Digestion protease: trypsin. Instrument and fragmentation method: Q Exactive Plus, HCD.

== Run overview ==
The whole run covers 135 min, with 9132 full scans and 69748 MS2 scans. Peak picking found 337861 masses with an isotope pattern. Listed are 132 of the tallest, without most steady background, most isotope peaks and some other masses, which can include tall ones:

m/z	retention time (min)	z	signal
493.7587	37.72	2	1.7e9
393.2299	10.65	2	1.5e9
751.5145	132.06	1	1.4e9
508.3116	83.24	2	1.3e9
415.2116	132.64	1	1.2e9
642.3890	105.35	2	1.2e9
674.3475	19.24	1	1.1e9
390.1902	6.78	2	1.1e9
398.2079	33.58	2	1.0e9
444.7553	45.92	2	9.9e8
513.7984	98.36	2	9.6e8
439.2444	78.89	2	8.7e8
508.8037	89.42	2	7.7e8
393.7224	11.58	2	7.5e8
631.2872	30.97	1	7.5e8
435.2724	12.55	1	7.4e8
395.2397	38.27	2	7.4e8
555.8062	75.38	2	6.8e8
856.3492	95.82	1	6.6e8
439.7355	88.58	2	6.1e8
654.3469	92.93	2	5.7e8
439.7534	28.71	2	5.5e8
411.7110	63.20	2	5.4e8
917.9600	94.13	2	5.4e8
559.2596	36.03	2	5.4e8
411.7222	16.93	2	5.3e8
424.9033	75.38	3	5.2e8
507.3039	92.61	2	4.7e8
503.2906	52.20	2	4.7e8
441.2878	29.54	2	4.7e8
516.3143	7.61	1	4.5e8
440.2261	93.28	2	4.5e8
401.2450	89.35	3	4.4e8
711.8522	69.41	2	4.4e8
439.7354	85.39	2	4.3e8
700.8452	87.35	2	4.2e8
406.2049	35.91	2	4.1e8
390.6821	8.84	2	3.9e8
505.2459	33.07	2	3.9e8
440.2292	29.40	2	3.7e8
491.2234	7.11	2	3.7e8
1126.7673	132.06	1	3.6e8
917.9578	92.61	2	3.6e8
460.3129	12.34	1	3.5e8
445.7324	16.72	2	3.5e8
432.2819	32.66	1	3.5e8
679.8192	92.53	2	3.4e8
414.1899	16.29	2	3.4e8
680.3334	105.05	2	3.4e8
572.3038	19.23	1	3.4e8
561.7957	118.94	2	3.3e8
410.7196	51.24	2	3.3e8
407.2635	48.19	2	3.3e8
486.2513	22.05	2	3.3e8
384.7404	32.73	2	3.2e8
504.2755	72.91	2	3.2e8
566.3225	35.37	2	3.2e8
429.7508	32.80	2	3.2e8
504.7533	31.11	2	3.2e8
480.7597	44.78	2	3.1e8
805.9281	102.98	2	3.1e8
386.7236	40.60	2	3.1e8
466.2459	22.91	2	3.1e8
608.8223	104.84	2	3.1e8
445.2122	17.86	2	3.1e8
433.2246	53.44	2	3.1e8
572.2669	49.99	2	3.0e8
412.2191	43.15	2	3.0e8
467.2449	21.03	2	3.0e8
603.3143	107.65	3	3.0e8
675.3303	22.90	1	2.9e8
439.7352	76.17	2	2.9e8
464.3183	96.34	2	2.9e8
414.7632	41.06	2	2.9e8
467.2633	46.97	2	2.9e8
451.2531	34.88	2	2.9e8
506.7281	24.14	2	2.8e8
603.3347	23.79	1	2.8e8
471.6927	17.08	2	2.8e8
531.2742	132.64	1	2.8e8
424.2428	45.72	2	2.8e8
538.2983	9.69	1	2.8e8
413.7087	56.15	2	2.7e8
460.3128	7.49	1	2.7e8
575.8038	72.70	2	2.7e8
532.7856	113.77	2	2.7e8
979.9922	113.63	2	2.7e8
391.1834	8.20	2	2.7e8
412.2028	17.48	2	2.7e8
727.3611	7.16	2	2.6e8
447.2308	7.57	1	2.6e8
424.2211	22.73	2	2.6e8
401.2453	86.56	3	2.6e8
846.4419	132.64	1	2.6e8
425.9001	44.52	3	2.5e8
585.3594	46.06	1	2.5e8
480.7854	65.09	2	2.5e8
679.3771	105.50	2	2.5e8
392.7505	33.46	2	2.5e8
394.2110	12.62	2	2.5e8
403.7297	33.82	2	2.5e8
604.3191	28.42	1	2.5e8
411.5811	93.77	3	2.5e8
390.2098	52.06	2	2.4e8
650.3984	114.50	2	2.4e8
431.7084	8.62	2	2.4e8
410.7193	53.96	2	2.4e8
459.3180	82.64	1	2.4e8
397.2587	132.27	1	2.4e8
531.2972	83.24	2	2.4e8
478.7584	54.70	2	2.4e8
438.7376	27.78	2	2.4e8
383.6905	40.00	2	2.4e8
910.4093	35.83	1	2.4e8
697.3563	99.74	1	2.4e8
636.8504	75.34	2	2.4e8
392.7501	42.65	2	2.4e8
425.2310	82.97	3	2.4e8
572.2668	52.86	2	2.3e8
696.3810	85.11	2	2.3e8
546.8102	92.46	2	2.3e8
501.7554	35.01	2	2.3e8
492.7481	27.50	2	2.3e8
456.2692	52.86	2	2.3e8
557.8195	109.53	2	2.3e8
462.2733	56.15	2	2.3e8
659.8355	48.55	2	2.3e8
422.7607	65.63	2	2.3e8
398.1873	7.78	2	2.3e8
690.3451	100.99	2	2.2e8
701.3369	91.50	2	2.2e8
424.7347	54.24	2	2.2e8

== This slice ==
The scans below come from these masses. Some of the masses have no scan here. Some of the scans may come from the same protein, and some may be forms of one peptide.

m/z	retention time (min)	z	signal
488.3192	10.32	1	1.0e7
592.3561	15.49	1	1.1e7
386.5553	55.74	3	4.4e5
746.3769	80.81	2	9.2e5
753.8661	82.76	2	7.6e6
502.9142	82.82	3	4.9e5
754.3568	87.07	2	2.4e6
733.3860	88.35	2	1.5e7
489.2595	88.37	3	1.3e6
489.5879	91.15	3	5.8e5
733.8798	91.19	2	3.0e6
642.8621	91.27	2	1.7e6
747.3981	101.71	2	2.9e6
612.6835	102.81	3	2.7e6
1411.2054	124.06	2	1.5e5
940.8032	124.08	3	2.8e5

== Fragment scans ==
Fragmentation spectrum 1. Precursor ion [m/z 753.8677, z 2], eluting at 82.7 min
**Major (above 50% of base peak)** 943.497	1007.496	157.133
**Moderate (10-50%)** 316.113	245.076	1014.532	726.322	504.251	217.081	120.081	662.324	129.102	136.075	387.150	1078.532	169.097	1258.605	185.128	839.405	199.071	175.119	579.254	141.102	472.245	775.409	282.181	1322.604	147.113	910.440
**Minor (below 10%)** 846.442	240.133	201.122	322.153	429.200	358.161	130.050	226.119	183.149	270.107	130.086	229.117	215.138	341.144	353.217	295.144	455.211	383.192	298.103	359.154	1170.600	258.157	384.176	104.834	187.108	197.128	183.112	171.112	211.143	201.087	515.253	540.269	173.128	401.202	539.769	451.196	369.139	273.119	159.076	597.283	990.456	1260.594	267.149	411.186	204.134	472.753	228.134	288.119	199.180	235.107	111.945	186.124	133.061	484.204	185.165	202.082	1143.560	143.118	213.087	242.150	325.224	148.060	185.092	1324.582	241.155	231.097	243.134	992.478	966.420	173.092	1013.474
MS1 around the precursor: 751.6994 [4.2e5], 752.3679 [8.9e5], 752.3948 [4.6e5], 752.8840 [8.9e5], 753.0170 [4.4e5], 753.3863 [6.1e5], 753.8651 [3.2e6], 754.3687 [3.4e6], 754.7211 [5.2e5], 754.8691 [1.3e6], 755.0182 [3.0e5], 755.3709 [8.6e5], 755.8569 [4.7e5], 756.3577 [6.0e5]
Putative IDs:
* ALDEAPAIFQEM[+15.9949]R	99%
Identified fragments: 175.119 y1+, 322.153 y2+, 451.196 y3+, 579.254 y4+, 726.322 y5+, 839.405 y6+, 910.440 y7+, 1007.496 y8+, 504.251 y8++, 1078.532 y9+, 539.769 y9++, 1322.604 y11+, 185.128 b2+, 429.200 b4+, 597.283 b6+, 258.157 y2-CH4SO+, 515.253 y4-CH4SO+, 662.324 y5-CH4SO+, 775.409 y6-CH4SO+, 846.442 y7-CH4SO+, 943.497 y8-CH4SO+, 1014.532 y9-CH4SO+, 1258.605 y11-CH4SO+, 411.186 b4-H2O+, 157.133 a2+, 401.202 a4+, 240.133 int(APA), 282.181 int(PAI), 298.103 int(DEA-H2O), 316.113 int(DEA), 353.217 int(APAI), 358.161 int(LDE), 120.081 F immonium, 540.269 y9++ 13C

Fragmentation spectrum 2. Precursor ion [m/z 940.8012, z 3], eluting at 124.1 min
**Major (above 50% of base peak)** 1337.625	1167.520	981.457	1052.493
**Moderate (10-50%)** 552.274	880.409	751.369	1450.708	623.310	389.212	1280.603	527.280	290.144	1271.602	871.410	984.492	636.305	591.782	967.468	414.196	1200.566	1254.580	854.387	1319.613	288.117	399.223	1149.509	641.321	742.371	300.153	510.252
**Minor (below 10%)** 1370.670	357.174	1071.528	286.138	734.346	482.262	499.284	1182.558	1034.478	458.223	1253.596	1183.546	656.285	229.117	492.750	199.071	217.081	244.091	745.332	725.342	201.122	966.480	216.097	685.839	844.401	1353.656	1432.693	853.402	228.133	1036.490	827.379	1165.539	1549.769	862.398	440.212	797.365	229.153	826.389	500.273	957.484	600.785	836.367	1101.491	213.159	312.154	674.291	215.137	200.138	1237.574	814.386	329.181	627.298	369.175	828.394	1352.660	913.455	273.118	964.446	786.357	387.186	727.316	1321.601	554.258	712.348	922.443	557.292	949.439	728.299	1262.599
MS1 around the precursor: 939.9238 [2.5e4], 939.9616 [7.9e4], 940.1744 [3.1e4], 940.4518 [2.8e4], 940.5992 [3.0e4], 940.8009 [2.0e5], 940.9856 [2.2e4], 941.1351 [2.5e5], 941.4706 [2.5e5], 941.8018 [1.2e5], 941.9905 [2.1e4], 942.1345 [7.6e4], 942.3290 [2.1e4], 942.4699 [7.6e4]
Putative IDs:
* AVENINTEISEAVLGLDATEQAYVDR	99%
Identified fragments: 290.144 y2+, 389.212 y3+, 552.274 y4+, 623.310 y5+, 751.369 y6+, 880.409 y7+, 981.457 y8+, 1052.493 y9+, 1167.520 y10+, 1280.603 y11+, 1337.625 y12+, 1450.708 y13+, 1549.769 y14+, 300.153 b3+, 414.196 b4+, 527.280 b5+, 641.321 b6+, 742.371 b7+, 871.410 b8+, 984.492 b9+, 1071.528 b10+, 1200.566 b11+, 1271.602 b12+, 1370.670 b13+, 273.118 y2-NH3+, 734.346 y6-NH3+, 862.398 y7-H2O+, 1034.478 y9-H2O+, 1149.509 y10-H2O+, 1262.599 y11-H2O+, 1319.613 y12-H2O+, 1432.693 y13-H2O+, 510.252 b5-NH3+, 725.342 b7-NH3+, 853.402 b8-H2O+, 854.387 b8-NH3+, 966.480 b9-H2O+, 967.468 b9-NH3+, 1182.558 b11-H2O+, 1183.546 b11-NH3+, 1253.596 b12-H2O+, 1254.580 b12-NH3+, 1352.660 b13-H2O+, 1353.656 b13-NH3+, 499.284 a5+, 199.071 int(SE-H2O), 200.138 int(NI-CO), 201.122 int(IS), 213.159 int(VL), 216.097 int(NT), 217.081 int(SE), 228.133 int(NI), 229.117 int(VE), 244.091 int(EN), 286.138 int(GLD), 288.117 int(SEA), 329.181 int(INT), 357.174 int(ENI), 387.186 int(SEAV), 399.223 int(LGLD), 458.223 int(INTE)

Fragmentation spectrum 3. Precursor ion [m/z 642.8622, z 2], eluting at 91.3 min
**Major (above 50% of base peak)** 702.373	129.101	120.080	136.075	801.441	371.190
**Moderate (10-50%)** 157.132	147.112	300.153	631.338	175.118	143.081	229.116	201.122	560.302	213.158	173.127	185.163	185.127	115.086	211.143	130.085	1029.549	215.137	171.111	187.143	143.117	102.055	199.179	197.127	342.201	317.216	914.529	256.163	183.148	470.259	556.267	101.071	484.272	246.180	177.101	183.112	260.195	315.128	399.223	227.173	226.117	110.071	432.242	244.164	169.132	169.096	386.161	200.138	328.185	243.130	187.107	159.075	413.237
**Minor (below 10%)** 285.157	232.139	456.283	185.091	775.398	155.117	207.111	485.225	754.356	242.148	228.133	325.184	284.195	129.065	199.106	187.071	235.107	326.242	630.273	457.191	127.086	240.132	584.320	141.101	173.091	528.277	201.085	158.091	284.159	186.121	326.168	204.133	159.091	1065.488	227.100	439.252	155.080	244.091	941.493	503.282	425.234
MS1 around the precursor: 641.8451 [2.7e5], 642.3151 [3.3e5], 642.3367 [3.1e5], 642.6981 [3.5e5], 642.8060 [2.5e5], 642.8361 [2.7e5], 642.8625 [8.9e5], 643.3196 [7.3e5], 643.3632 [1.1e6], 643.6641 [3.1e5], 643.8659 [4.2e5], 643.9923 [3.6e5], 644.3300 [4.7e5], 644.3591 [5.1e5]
Putative IDs:
* AALDLVAAGADAVK	99%
Identified fragments: 147.112 y1+, 246.180 y2+, 317.216 y3+, 432.242 y4+, 503.282 y5+, 560.302 y6+, 631.338 y7+, 702.373 y8+, 801.441 y9+, 914.529 y10+, 1029.549 y11+, 143.081 b2+, 256.163 b3+, 371.190 b4+, 484.272 b5+, 129.101 y1-H2O+, 130.085 y1-NH3+, 115.086 a2+, 242.148 int(VAA), 244.091 int(GAD), 284.195 int(LVA), 300.153 int(ALD), 315.128 int(AGAD), 328.185 int(DLV), 342.201 int(LDL), 399.223 int(DLVA), 413.237 int(ALDL)

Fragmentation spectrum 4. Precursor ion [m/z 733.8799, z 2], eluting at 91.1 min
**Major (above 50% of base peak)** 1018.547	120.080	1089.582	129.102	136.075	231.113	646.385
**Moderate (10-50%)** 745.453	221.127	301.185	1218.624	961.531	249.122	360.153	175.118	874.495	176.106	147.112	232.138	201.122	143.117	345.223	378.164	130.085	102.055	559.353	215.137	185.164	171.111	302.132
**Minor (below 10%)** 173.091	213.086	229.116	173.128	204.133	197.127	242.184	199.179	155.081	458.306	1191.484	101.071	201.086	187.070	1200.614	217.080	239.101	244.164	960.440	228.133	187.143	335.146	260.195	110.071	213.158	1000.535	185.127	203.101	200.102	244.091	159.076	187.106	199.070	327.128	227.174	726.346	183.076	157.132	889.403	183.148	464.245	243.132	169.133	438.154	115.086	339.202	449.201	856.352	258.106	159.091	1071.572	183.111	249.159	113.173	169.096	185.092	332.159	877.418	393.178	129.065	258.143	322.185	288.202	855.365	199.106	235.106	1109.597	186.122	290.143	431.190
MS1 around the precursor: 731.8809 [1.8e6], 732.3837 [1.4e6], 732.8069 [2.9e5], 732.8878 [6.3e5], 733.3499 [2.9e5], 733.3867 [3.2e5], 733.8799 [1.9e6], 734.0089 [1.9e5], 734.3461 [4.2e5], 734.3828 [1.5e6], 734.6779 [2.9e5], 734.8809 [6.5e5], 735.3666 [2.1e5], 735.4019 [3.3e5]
Putative IDs:
* FTQ[+0.9840]AGSEVSTLLGR	99%
Identified fragments: 175.118 y1+, 232.138 y2+, 345.223 y3+, 458.306 y4+, 559.353 y5+, 646.385 y6+, 745.453 y7+, 874.495 y8+, 961.531 y9+, 1018.547 y10+, 1089.582 y11+, 1218.624 y12+, 249.122 b2+, 378.164 b3+, 449.201 b4+, 1000.535 y10-H2O+, 1071.572 y11-H2O+, 1200.614 y12-H2O+, 231.113 b2-H2O+, 360.153 b3-H2O+, 431.190 b4-H2O+, 221.127 a2+, 101.071 int(AG-CO), 129.065 int(AG), 143.117 int(LG-CO), 169.096 int(VS-H2O), 171.111 int(LG), 173.091 int(Q[+0.9840]A-CO), 187.106 int(VS), 187.143 int(TL-CO), 197.127 int(TL-H2O), 199.070 int(SE-H2O), 199.179 int(LL-CO), 201.086 int(Q[+0.9840]A), 201.122 int(EV-CO), 215.137 int(TL), 217.080 int(SE), 227.174 int(LL), 229.116 int(EV), 258.106 int(Q[+0.9840]AG), 302.132 int(TQ[+0.9840]A), 102.055 E immonium, 120.080 F immonium

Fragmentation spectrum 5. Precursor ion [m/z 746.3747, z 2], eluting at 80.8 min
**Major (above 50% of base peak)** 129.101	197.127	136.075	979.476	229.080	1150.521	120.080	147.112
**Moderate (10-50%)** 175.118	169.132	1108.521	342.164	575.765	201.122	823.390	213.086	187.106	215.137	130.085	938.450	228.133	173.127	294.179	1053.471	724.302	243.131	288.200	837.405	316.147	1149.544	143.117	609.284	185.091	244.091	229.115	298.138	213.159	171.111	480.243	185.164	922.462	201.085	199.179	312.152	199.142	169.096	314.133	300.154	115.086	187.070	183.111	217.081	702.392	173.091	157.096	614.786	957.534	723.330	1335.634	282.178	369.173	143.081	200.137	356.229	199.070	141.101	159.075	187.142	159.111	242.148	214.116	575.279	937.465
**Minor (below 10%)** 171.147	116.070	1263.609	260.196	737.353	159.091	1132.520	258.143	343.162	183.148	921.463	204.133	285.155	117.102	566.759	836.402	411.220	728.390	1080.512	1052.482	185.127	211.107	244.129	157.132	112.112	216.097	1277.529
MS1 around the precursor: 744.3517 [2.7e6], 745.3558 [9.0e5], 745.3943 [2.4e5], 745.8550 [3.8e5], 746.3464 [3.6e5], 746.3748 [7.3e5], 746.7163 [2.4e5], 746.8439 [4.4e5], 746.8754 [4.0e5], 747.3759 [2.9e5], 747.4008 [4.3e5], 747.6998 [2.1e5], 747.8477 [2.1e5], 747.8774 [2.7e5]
Putative IDs:
* GVGGLEGVNYEEIR	99%
Identified fragments: 175.118 y1+, 288.200 y2+, 823.390 y6+, 922.462 y7+, 979.476 y8+, 1108.521 y9+, 1335.634 y12+, 157.096 b2+, 214.116 b3+, 129.101 a2+, 228.133 int(GGL), 300.154 int(GLE), 136.075 Y immonium

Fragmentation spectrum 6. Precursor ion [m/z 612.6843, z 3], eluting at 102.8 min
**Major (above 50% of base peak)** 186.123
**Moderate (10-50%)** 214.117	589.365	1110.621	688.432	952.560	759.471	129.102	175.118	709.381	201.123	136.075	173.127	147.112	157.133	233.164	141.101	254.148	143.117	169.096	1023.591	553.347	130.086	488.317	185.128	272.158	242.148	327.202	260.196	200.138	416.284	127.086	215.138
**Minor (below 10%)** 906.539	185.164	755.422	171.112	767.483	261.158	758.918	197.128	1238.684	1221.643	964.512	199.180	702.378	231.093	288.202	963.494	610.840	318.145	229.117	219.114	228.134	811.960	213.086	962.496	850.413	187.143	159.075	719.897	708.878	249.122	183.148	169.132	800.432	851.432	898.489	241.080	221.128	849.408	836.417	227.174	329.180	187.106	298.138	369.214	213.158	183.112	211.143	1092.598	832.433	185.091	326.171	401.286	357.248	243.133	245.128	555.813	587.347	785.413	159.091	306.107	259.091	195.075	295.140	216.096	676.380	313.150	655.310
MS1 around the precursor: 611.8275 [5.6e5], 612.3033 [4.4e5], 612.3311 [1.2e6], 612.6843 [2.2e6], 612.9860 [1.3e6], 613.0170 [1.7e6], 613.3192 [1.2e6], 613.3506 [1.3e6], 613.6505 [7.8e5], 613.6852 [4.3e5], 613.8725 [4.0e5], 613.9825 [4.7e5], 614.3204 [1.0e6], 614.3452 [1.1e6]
Putative IDs:
* NVIASLQSAGQTIHGVLK	99%
Identified fragments: 147.112 y1+, 260.196 y2+, 416.284 y4+, 553.347 y5+, 767.483 y7+, 952.560 y9+, 1023.591 y10+, 1110.621 y11+, 555.813 y11++, 1238.684 y12+, 676.380 y13++, 719.897 y14++, 755.422 y15++, 811.960 y16++, 214.117 b2+, 327.202 b3+, 129.102 y1-H2O+, 130.086 y1-NH3+, 1092.598 y11-H2O+, 1221.643 y12-NH3+, 610.840 y12-H2O++, 709.381 b7-NH3+, 186.123 a2+, 216.096 int(SAG), 254.148 int(IAS-H2O), 272.158 int(IAS), 329.180 int(SLQ)

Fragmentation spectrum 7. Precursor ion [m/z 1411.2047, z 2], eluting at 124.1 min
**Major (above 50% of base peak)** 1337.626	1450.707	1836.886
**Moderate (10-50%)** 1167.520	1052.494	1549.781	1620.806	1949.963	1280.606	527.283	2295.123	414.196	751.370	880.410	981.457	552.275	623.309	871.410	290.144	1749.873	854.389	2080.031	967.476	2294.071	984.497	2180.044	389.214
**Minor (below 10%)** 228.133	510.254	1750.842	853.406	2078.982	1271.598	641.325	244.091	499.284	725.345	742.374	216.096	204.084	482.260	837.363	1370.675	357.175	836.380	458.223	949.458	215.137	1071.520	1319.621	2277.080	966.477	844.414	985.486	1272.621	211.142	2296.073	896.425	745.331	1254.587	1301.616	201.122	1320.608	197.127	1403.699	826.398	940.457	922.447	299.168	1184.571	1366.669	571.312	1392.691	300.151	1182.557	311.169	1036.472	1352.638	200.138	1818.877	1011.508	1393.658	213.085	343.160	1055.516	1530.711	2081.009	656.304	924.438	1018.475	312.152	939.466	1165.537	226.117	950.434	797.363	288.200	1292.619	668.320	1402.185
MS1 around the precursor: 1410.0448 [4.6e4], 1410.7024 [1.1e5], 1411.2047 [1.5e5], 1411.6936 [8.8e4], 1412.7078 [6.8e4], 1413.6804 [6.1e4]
Putative IDs:
* AVENINTEISEAVLGLDATEQAYVDR with an M+1 precursor	99%
Identified fragments: 290.144 y2+, 389.214 y3+, 552.275 y4+, 623.309 y5+, 751.370 y6+, 880.410 y7+, 981.457 y8+, 1052.494 y9+, 1167.520 y10+, 1280.606 y11+, 1337.626 y12+, 1450.707 y13+, 1549.781 y14+, 1620.806 y15+, 1749.873 y16+, 1836.886 y17+, 1949.963 y18+, 2078.982 y19+, 2180.044 y20+, 2294.071 y21+, 300.151 b3+, 414.196 b4+, 527.283 b5+, 641.325 b6+, 742.374 b7+, 871.410 b8+, 984.497 b9+, 1071.520 b10+, 1271.598 b12+, 1370.675 b13+, 1319.621 y12-H2O+, 1320.608 y12-NH3+, 1818.877 y17-H2O+, 2277.080 y21-NH3+, 1366.669 y25-NH3++, 510.254 b5-NH3+, 725.345 b7-NH3+, 853.406 b8-H2O+, 854.389 b8-NH3+, 966.477 b9-H2O+, 967.476 b9-NH3+, 1182.557 b11-H2O+, 1254.587 b12-NH3+, 1352.638 b13-H2O+, 499.284 a5+, 1402.185 precursor-NH3++, 200.138 int(NI-CO), 201.122 int(IS), 216.096 int(NT), 228.133 int(NI), 244.091 int(EN), 343.160 int(VEN), 357.175 int(ENI), 458.223 int(INTE)

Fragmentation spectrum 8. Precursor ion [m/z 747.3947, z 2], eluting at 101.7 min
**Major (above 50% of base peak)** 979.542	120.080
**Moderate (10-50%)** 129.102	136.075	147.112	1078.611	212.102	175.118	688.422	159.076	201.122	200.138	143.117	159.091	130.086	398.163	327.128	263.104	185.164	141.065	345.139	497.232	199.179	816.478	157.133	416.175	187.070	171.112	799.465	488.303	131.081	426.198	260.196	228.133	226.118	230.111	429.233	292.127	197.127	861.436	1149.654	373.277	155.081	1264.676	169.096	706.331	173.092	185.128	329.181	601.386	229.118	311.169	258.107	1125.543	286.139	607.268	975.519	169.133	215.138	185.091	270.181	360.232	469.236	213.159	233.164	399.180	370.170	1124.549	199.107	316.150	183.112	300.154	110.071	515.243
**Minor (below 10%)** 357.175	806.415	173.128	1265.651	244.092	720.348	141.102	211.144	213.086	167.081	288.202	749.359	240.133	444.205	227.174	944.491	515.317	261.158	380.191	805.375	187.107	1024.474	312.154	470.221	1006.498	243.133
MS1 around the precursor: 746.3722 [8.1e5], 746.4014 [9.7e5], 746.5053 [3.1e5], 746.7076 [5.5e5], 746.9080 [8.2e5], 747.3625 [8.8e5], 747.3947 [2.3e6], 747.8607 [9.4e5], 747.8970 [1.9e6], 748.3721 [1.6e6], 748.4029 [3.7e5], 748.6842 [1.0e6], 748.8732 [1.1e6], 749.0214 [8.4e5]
Putative IDs:
* GTADAVYQSLDIIK	99%
Identified fragments: 147.112 y1+, 260.196 y2+, 373.277 y3+, 488.303 y4+, 601.386 y5+, 688.422 y6+, 816.478 y7+, 979.542 y8+, 1078.611 y9+, 1149.654 y10+, 1264.676 y11+, 159.076 b2+, 230.111 b3+, 345.139 b4+, 416.175 b5+, 515.243 b6+, 129.102 y1-H2O+, 130.086 y1-NH3+, 141.065 b2-H2O+, 212.102 b3-H2O+, 327.128 b4-H2O+, 398.163 b5-H2O+, 497.232 b6-H2O+, 131.081 a2+, 258.107 int(ADA), 286.139 int(DAV), 311.169 int(QSL-H2O), 316.150 int(SLD), 329.181 int(QSL), 357.175 int(ADAV), 429.233 int(SLDI), 444.205 int(QSLD), 136.075 Y immonium

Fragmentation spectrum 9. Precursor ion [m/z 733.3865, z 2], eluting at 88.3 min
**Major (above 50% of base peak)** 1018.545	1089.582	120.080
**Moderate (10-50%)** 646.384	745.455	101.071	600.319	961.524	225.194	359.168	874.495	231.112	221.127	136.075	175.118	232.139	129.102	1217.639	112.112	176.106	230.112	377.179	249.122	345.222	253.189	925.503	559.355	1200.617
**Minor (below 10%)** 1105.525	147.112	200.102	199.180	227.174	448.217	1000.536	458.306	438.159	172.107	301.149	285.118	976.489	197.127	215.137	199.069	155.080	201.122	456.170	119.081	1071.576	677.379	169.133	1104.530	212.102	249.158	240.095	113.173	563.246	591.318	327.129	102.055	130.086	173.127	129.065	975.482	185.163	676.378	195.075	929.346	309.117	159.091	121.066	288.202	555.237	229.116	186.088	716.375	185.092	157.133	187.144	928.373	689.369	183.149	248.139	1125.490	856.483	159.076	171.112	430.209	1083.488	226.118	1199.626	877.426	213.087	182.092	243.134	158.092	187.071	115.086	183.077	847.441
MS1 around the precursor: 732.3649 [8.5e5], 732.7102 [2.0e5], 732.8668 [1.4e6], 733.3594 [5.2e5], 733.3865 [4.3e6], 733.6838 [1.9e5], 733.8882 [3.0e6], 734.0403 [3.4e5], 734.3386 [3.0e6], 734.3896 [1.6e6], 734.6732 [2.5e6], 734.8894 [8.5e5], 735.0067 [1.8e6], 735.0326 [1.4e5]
Compared with scan 4, the neutral mass is about 0.99 Da lighter. Shared peaks include that scan's y4+, y5+, y6+, y7+, y8+, y9+, y10+ and y11+. Moved by the same mass: scan 4's b3+ to 377.179, b4+ to 448.217, y12+ to 1217.639.
Putative IDs:
* FTQAGSEVSTLLGR	99%
Identified fragments: 175.118 y1+, 232.139 y2+, 345.222 y3+, 458.306 y4+, 559.355 y5+, 646.384 y6+, 745.455 y7+, 874.495 y8+, 961.524 y9+, 1018.545 y10+, 1089.582 y11+, 1217.639 y12+, 249.122 b2+, 377.179 b3+, 448.217 b4+, 158.092 y1-NH3+, 856.483 y8-H2O+, 1000.536 y10-H2O+, 1071.576 y11-H2O+, 1199.626 y12-H2O+, 1200.617 y12-NH3+, 600.319 y12-H2O++, 231.112 b2-H2O+, 359.168 b3-H2O+, 430.209 b4-H2O+, 221.127 a2+, 129.065 int(AG), 171.112 int(LG), 172.107 int(QA-CO), 187.144 int(TL-CO), 197.127 int(TL-H2O), 199.180 int(LL-CO), 200.102 int(QA), 201.122 int(EV-CO), 212.102 int(TQ-H2O), 215.137 int(TL), 227.174 int(LL), 229.116 int(EV), 230.112 int(TQ), 301.149 int(TQA), 101.071 Q immonium, 102.055 E immonium, 120.080 F immonium

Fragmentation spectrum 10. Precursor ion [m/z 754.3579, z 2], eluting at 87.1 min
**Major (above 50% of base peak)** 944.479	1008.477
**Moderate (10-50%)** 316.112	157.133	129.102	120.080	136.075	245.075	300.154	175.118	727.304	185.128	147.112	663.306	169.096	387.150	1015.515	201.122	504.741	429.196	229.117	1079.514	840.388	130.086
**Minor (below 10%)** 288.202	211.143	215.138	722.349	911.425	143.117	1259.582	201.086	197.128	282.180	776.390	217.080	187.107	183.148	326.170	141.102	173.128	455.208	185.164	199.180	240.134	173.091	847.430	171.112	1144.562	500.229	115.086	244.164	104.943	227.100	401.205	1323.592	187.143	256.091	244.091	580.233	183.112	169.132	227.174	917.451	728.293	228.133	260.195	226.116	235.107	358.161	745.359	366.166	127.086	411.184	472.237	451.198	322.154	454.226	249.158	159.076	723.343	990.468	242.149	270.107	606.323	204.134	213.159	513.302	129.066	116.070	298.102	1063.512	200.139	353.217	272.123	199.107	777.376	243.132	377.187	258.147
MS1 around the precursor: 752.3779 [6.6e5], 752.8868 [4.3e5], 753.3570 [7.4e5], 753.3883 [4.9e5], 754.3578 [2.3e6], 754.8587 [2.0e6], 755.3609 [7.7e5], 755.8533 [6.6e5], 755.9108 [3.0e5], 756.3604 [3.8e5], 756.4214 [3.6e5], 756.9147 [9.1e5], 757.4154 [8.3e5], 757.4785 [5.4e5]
Relative to scan 1, this peptide measures about 0.98 Da heavier. Recurring here: scan 1's b2+, b4+, y1+, y2+ and y3+. Shifted by that mass: that scan's y4+ to 580.233, y5+ to 727.304, y6+ to 840.388, y7+ to 911.425, y8+ to 1008.477.
Putative IDs:
* ALDEAPAIFQ[+0.9840]EM[+15.9949]R	99%
Identified fragments: 175.118 y1+, 322.154 y2+, 451.198 y3+, 580.233 y4+, 727.304 y5+, 840.388 y6+, 911.425 y7+, 1008.477 y8+, 504.741 y8++, 1079.514 y9+, 1323.592 y11+, 185.128 b2+, 300.154 b3+, 429.196 b4+, 500.229 b5+, 663.306 y5-CH4SO+, 776.390 y6-CH4SO+, 847.430 y7-CH4SO+, 944.479 y8-CH4SO+, 990.468 y8-H2O+, 1015.515 y9-CH4SO+, 1144.562 y10-CH4SO+, 1259.582 y11-CH4SO+, 411.184 b4-H2O+, 157.133 a2+, 472.237 a5+, 240.134 int(APA), 282.180 int(PAI), 298.102 int(DEA-H2O), 316.112 int(DEA), 353.217 int(APAI), 358.161 int(LDE), 120.080 F immonium

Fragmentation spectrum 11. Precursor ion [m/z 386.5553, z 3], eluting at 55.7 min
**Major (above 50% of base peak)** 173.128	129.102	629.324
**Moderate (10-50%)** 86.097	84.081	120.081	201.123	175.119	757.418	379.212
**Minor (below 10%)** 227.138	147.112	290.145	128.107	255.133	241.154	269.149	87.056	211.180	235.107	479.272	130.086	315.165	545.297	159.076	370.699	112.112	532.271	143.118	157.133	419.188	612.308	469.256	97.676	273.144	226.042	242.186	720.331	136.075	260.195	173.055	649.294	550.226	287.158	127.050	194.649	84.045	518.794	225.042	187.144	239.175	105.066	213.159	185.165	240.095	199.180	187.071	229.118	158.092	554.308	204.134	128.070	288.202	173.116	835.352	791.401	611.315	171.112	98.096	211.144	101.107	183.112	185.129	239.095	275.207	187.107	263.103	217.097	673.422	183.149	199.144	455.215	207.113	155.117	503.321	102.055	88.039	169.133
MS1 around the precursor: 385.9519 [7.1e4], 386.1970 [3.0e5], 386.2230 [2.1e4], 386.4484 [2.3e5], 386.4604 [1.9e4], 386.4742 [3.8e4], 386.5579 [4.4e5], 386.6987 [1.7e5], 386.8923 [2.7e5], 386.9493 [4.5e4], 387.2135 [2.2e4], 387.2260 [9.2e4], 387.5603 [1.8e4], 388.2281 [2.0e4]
Putative IDs:
* SISIKPLEDR	99%
Identified fragments: 175.119 y1+, 290.145 y2+, 419.188 y3+, 532.271 y4+, 629.324 y5+, 315.165 y5++, 757.418 y6+, 379.212 y6++, 479.272 y8++, 201.123 b2+, 158.092 y1-NH3+, 611.315 y5-H2O+, 370.699 y6-NH3++, 183.112 b2-H2O+, 173.128 a2+, 183.149 int(PL-CO), 211.144 int(PL), 242.186 int(IK), 455.215 int(PLED), 84.045 E-H2O immonium, 84.081 K-NH3 immonium, 86.097 L/I immonium, 88.039 D immonium, 101.107 K immonium, 102.055 E immonium

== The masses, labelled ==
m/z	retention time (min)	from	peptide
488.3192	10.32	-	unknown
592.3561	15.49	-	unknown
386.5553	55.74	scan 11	SISIKPLEDR
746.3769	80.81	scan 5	GVGGLEGVNYEEIR
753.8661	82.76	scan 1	ALDEAPAIFQEM[+15.9949]R
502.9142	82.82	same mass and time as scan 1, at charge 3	ALDEAPAIFQEM[+15.9949]R
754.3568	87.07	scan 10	ALDEAPAIFQ[+0.9840]EM[+15.9949]R
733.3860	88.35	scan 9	FTQAGSEVSTLLGR
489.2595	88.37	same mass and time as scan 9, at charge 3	FTQAGSEVSTLLGR
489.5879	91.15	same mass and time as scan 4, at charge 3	FTQ[+0.9840]AGSEVSTLLGR
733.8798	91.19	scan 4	FTQ[+0.9840]AGSEVSTLLGR
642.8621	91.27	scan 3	AALDLVAAGADAVK
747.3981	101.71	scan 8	GTADAVYQSLDIIK
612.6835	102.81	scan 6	NVIASLQSAGQTIHGVLK
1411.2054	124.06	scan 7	AVENINTEISEAVLGLDATEQAYVDR with an M+1 precursor
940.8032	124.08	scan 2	AVENINTEISEAVLGLDATEQAYVDR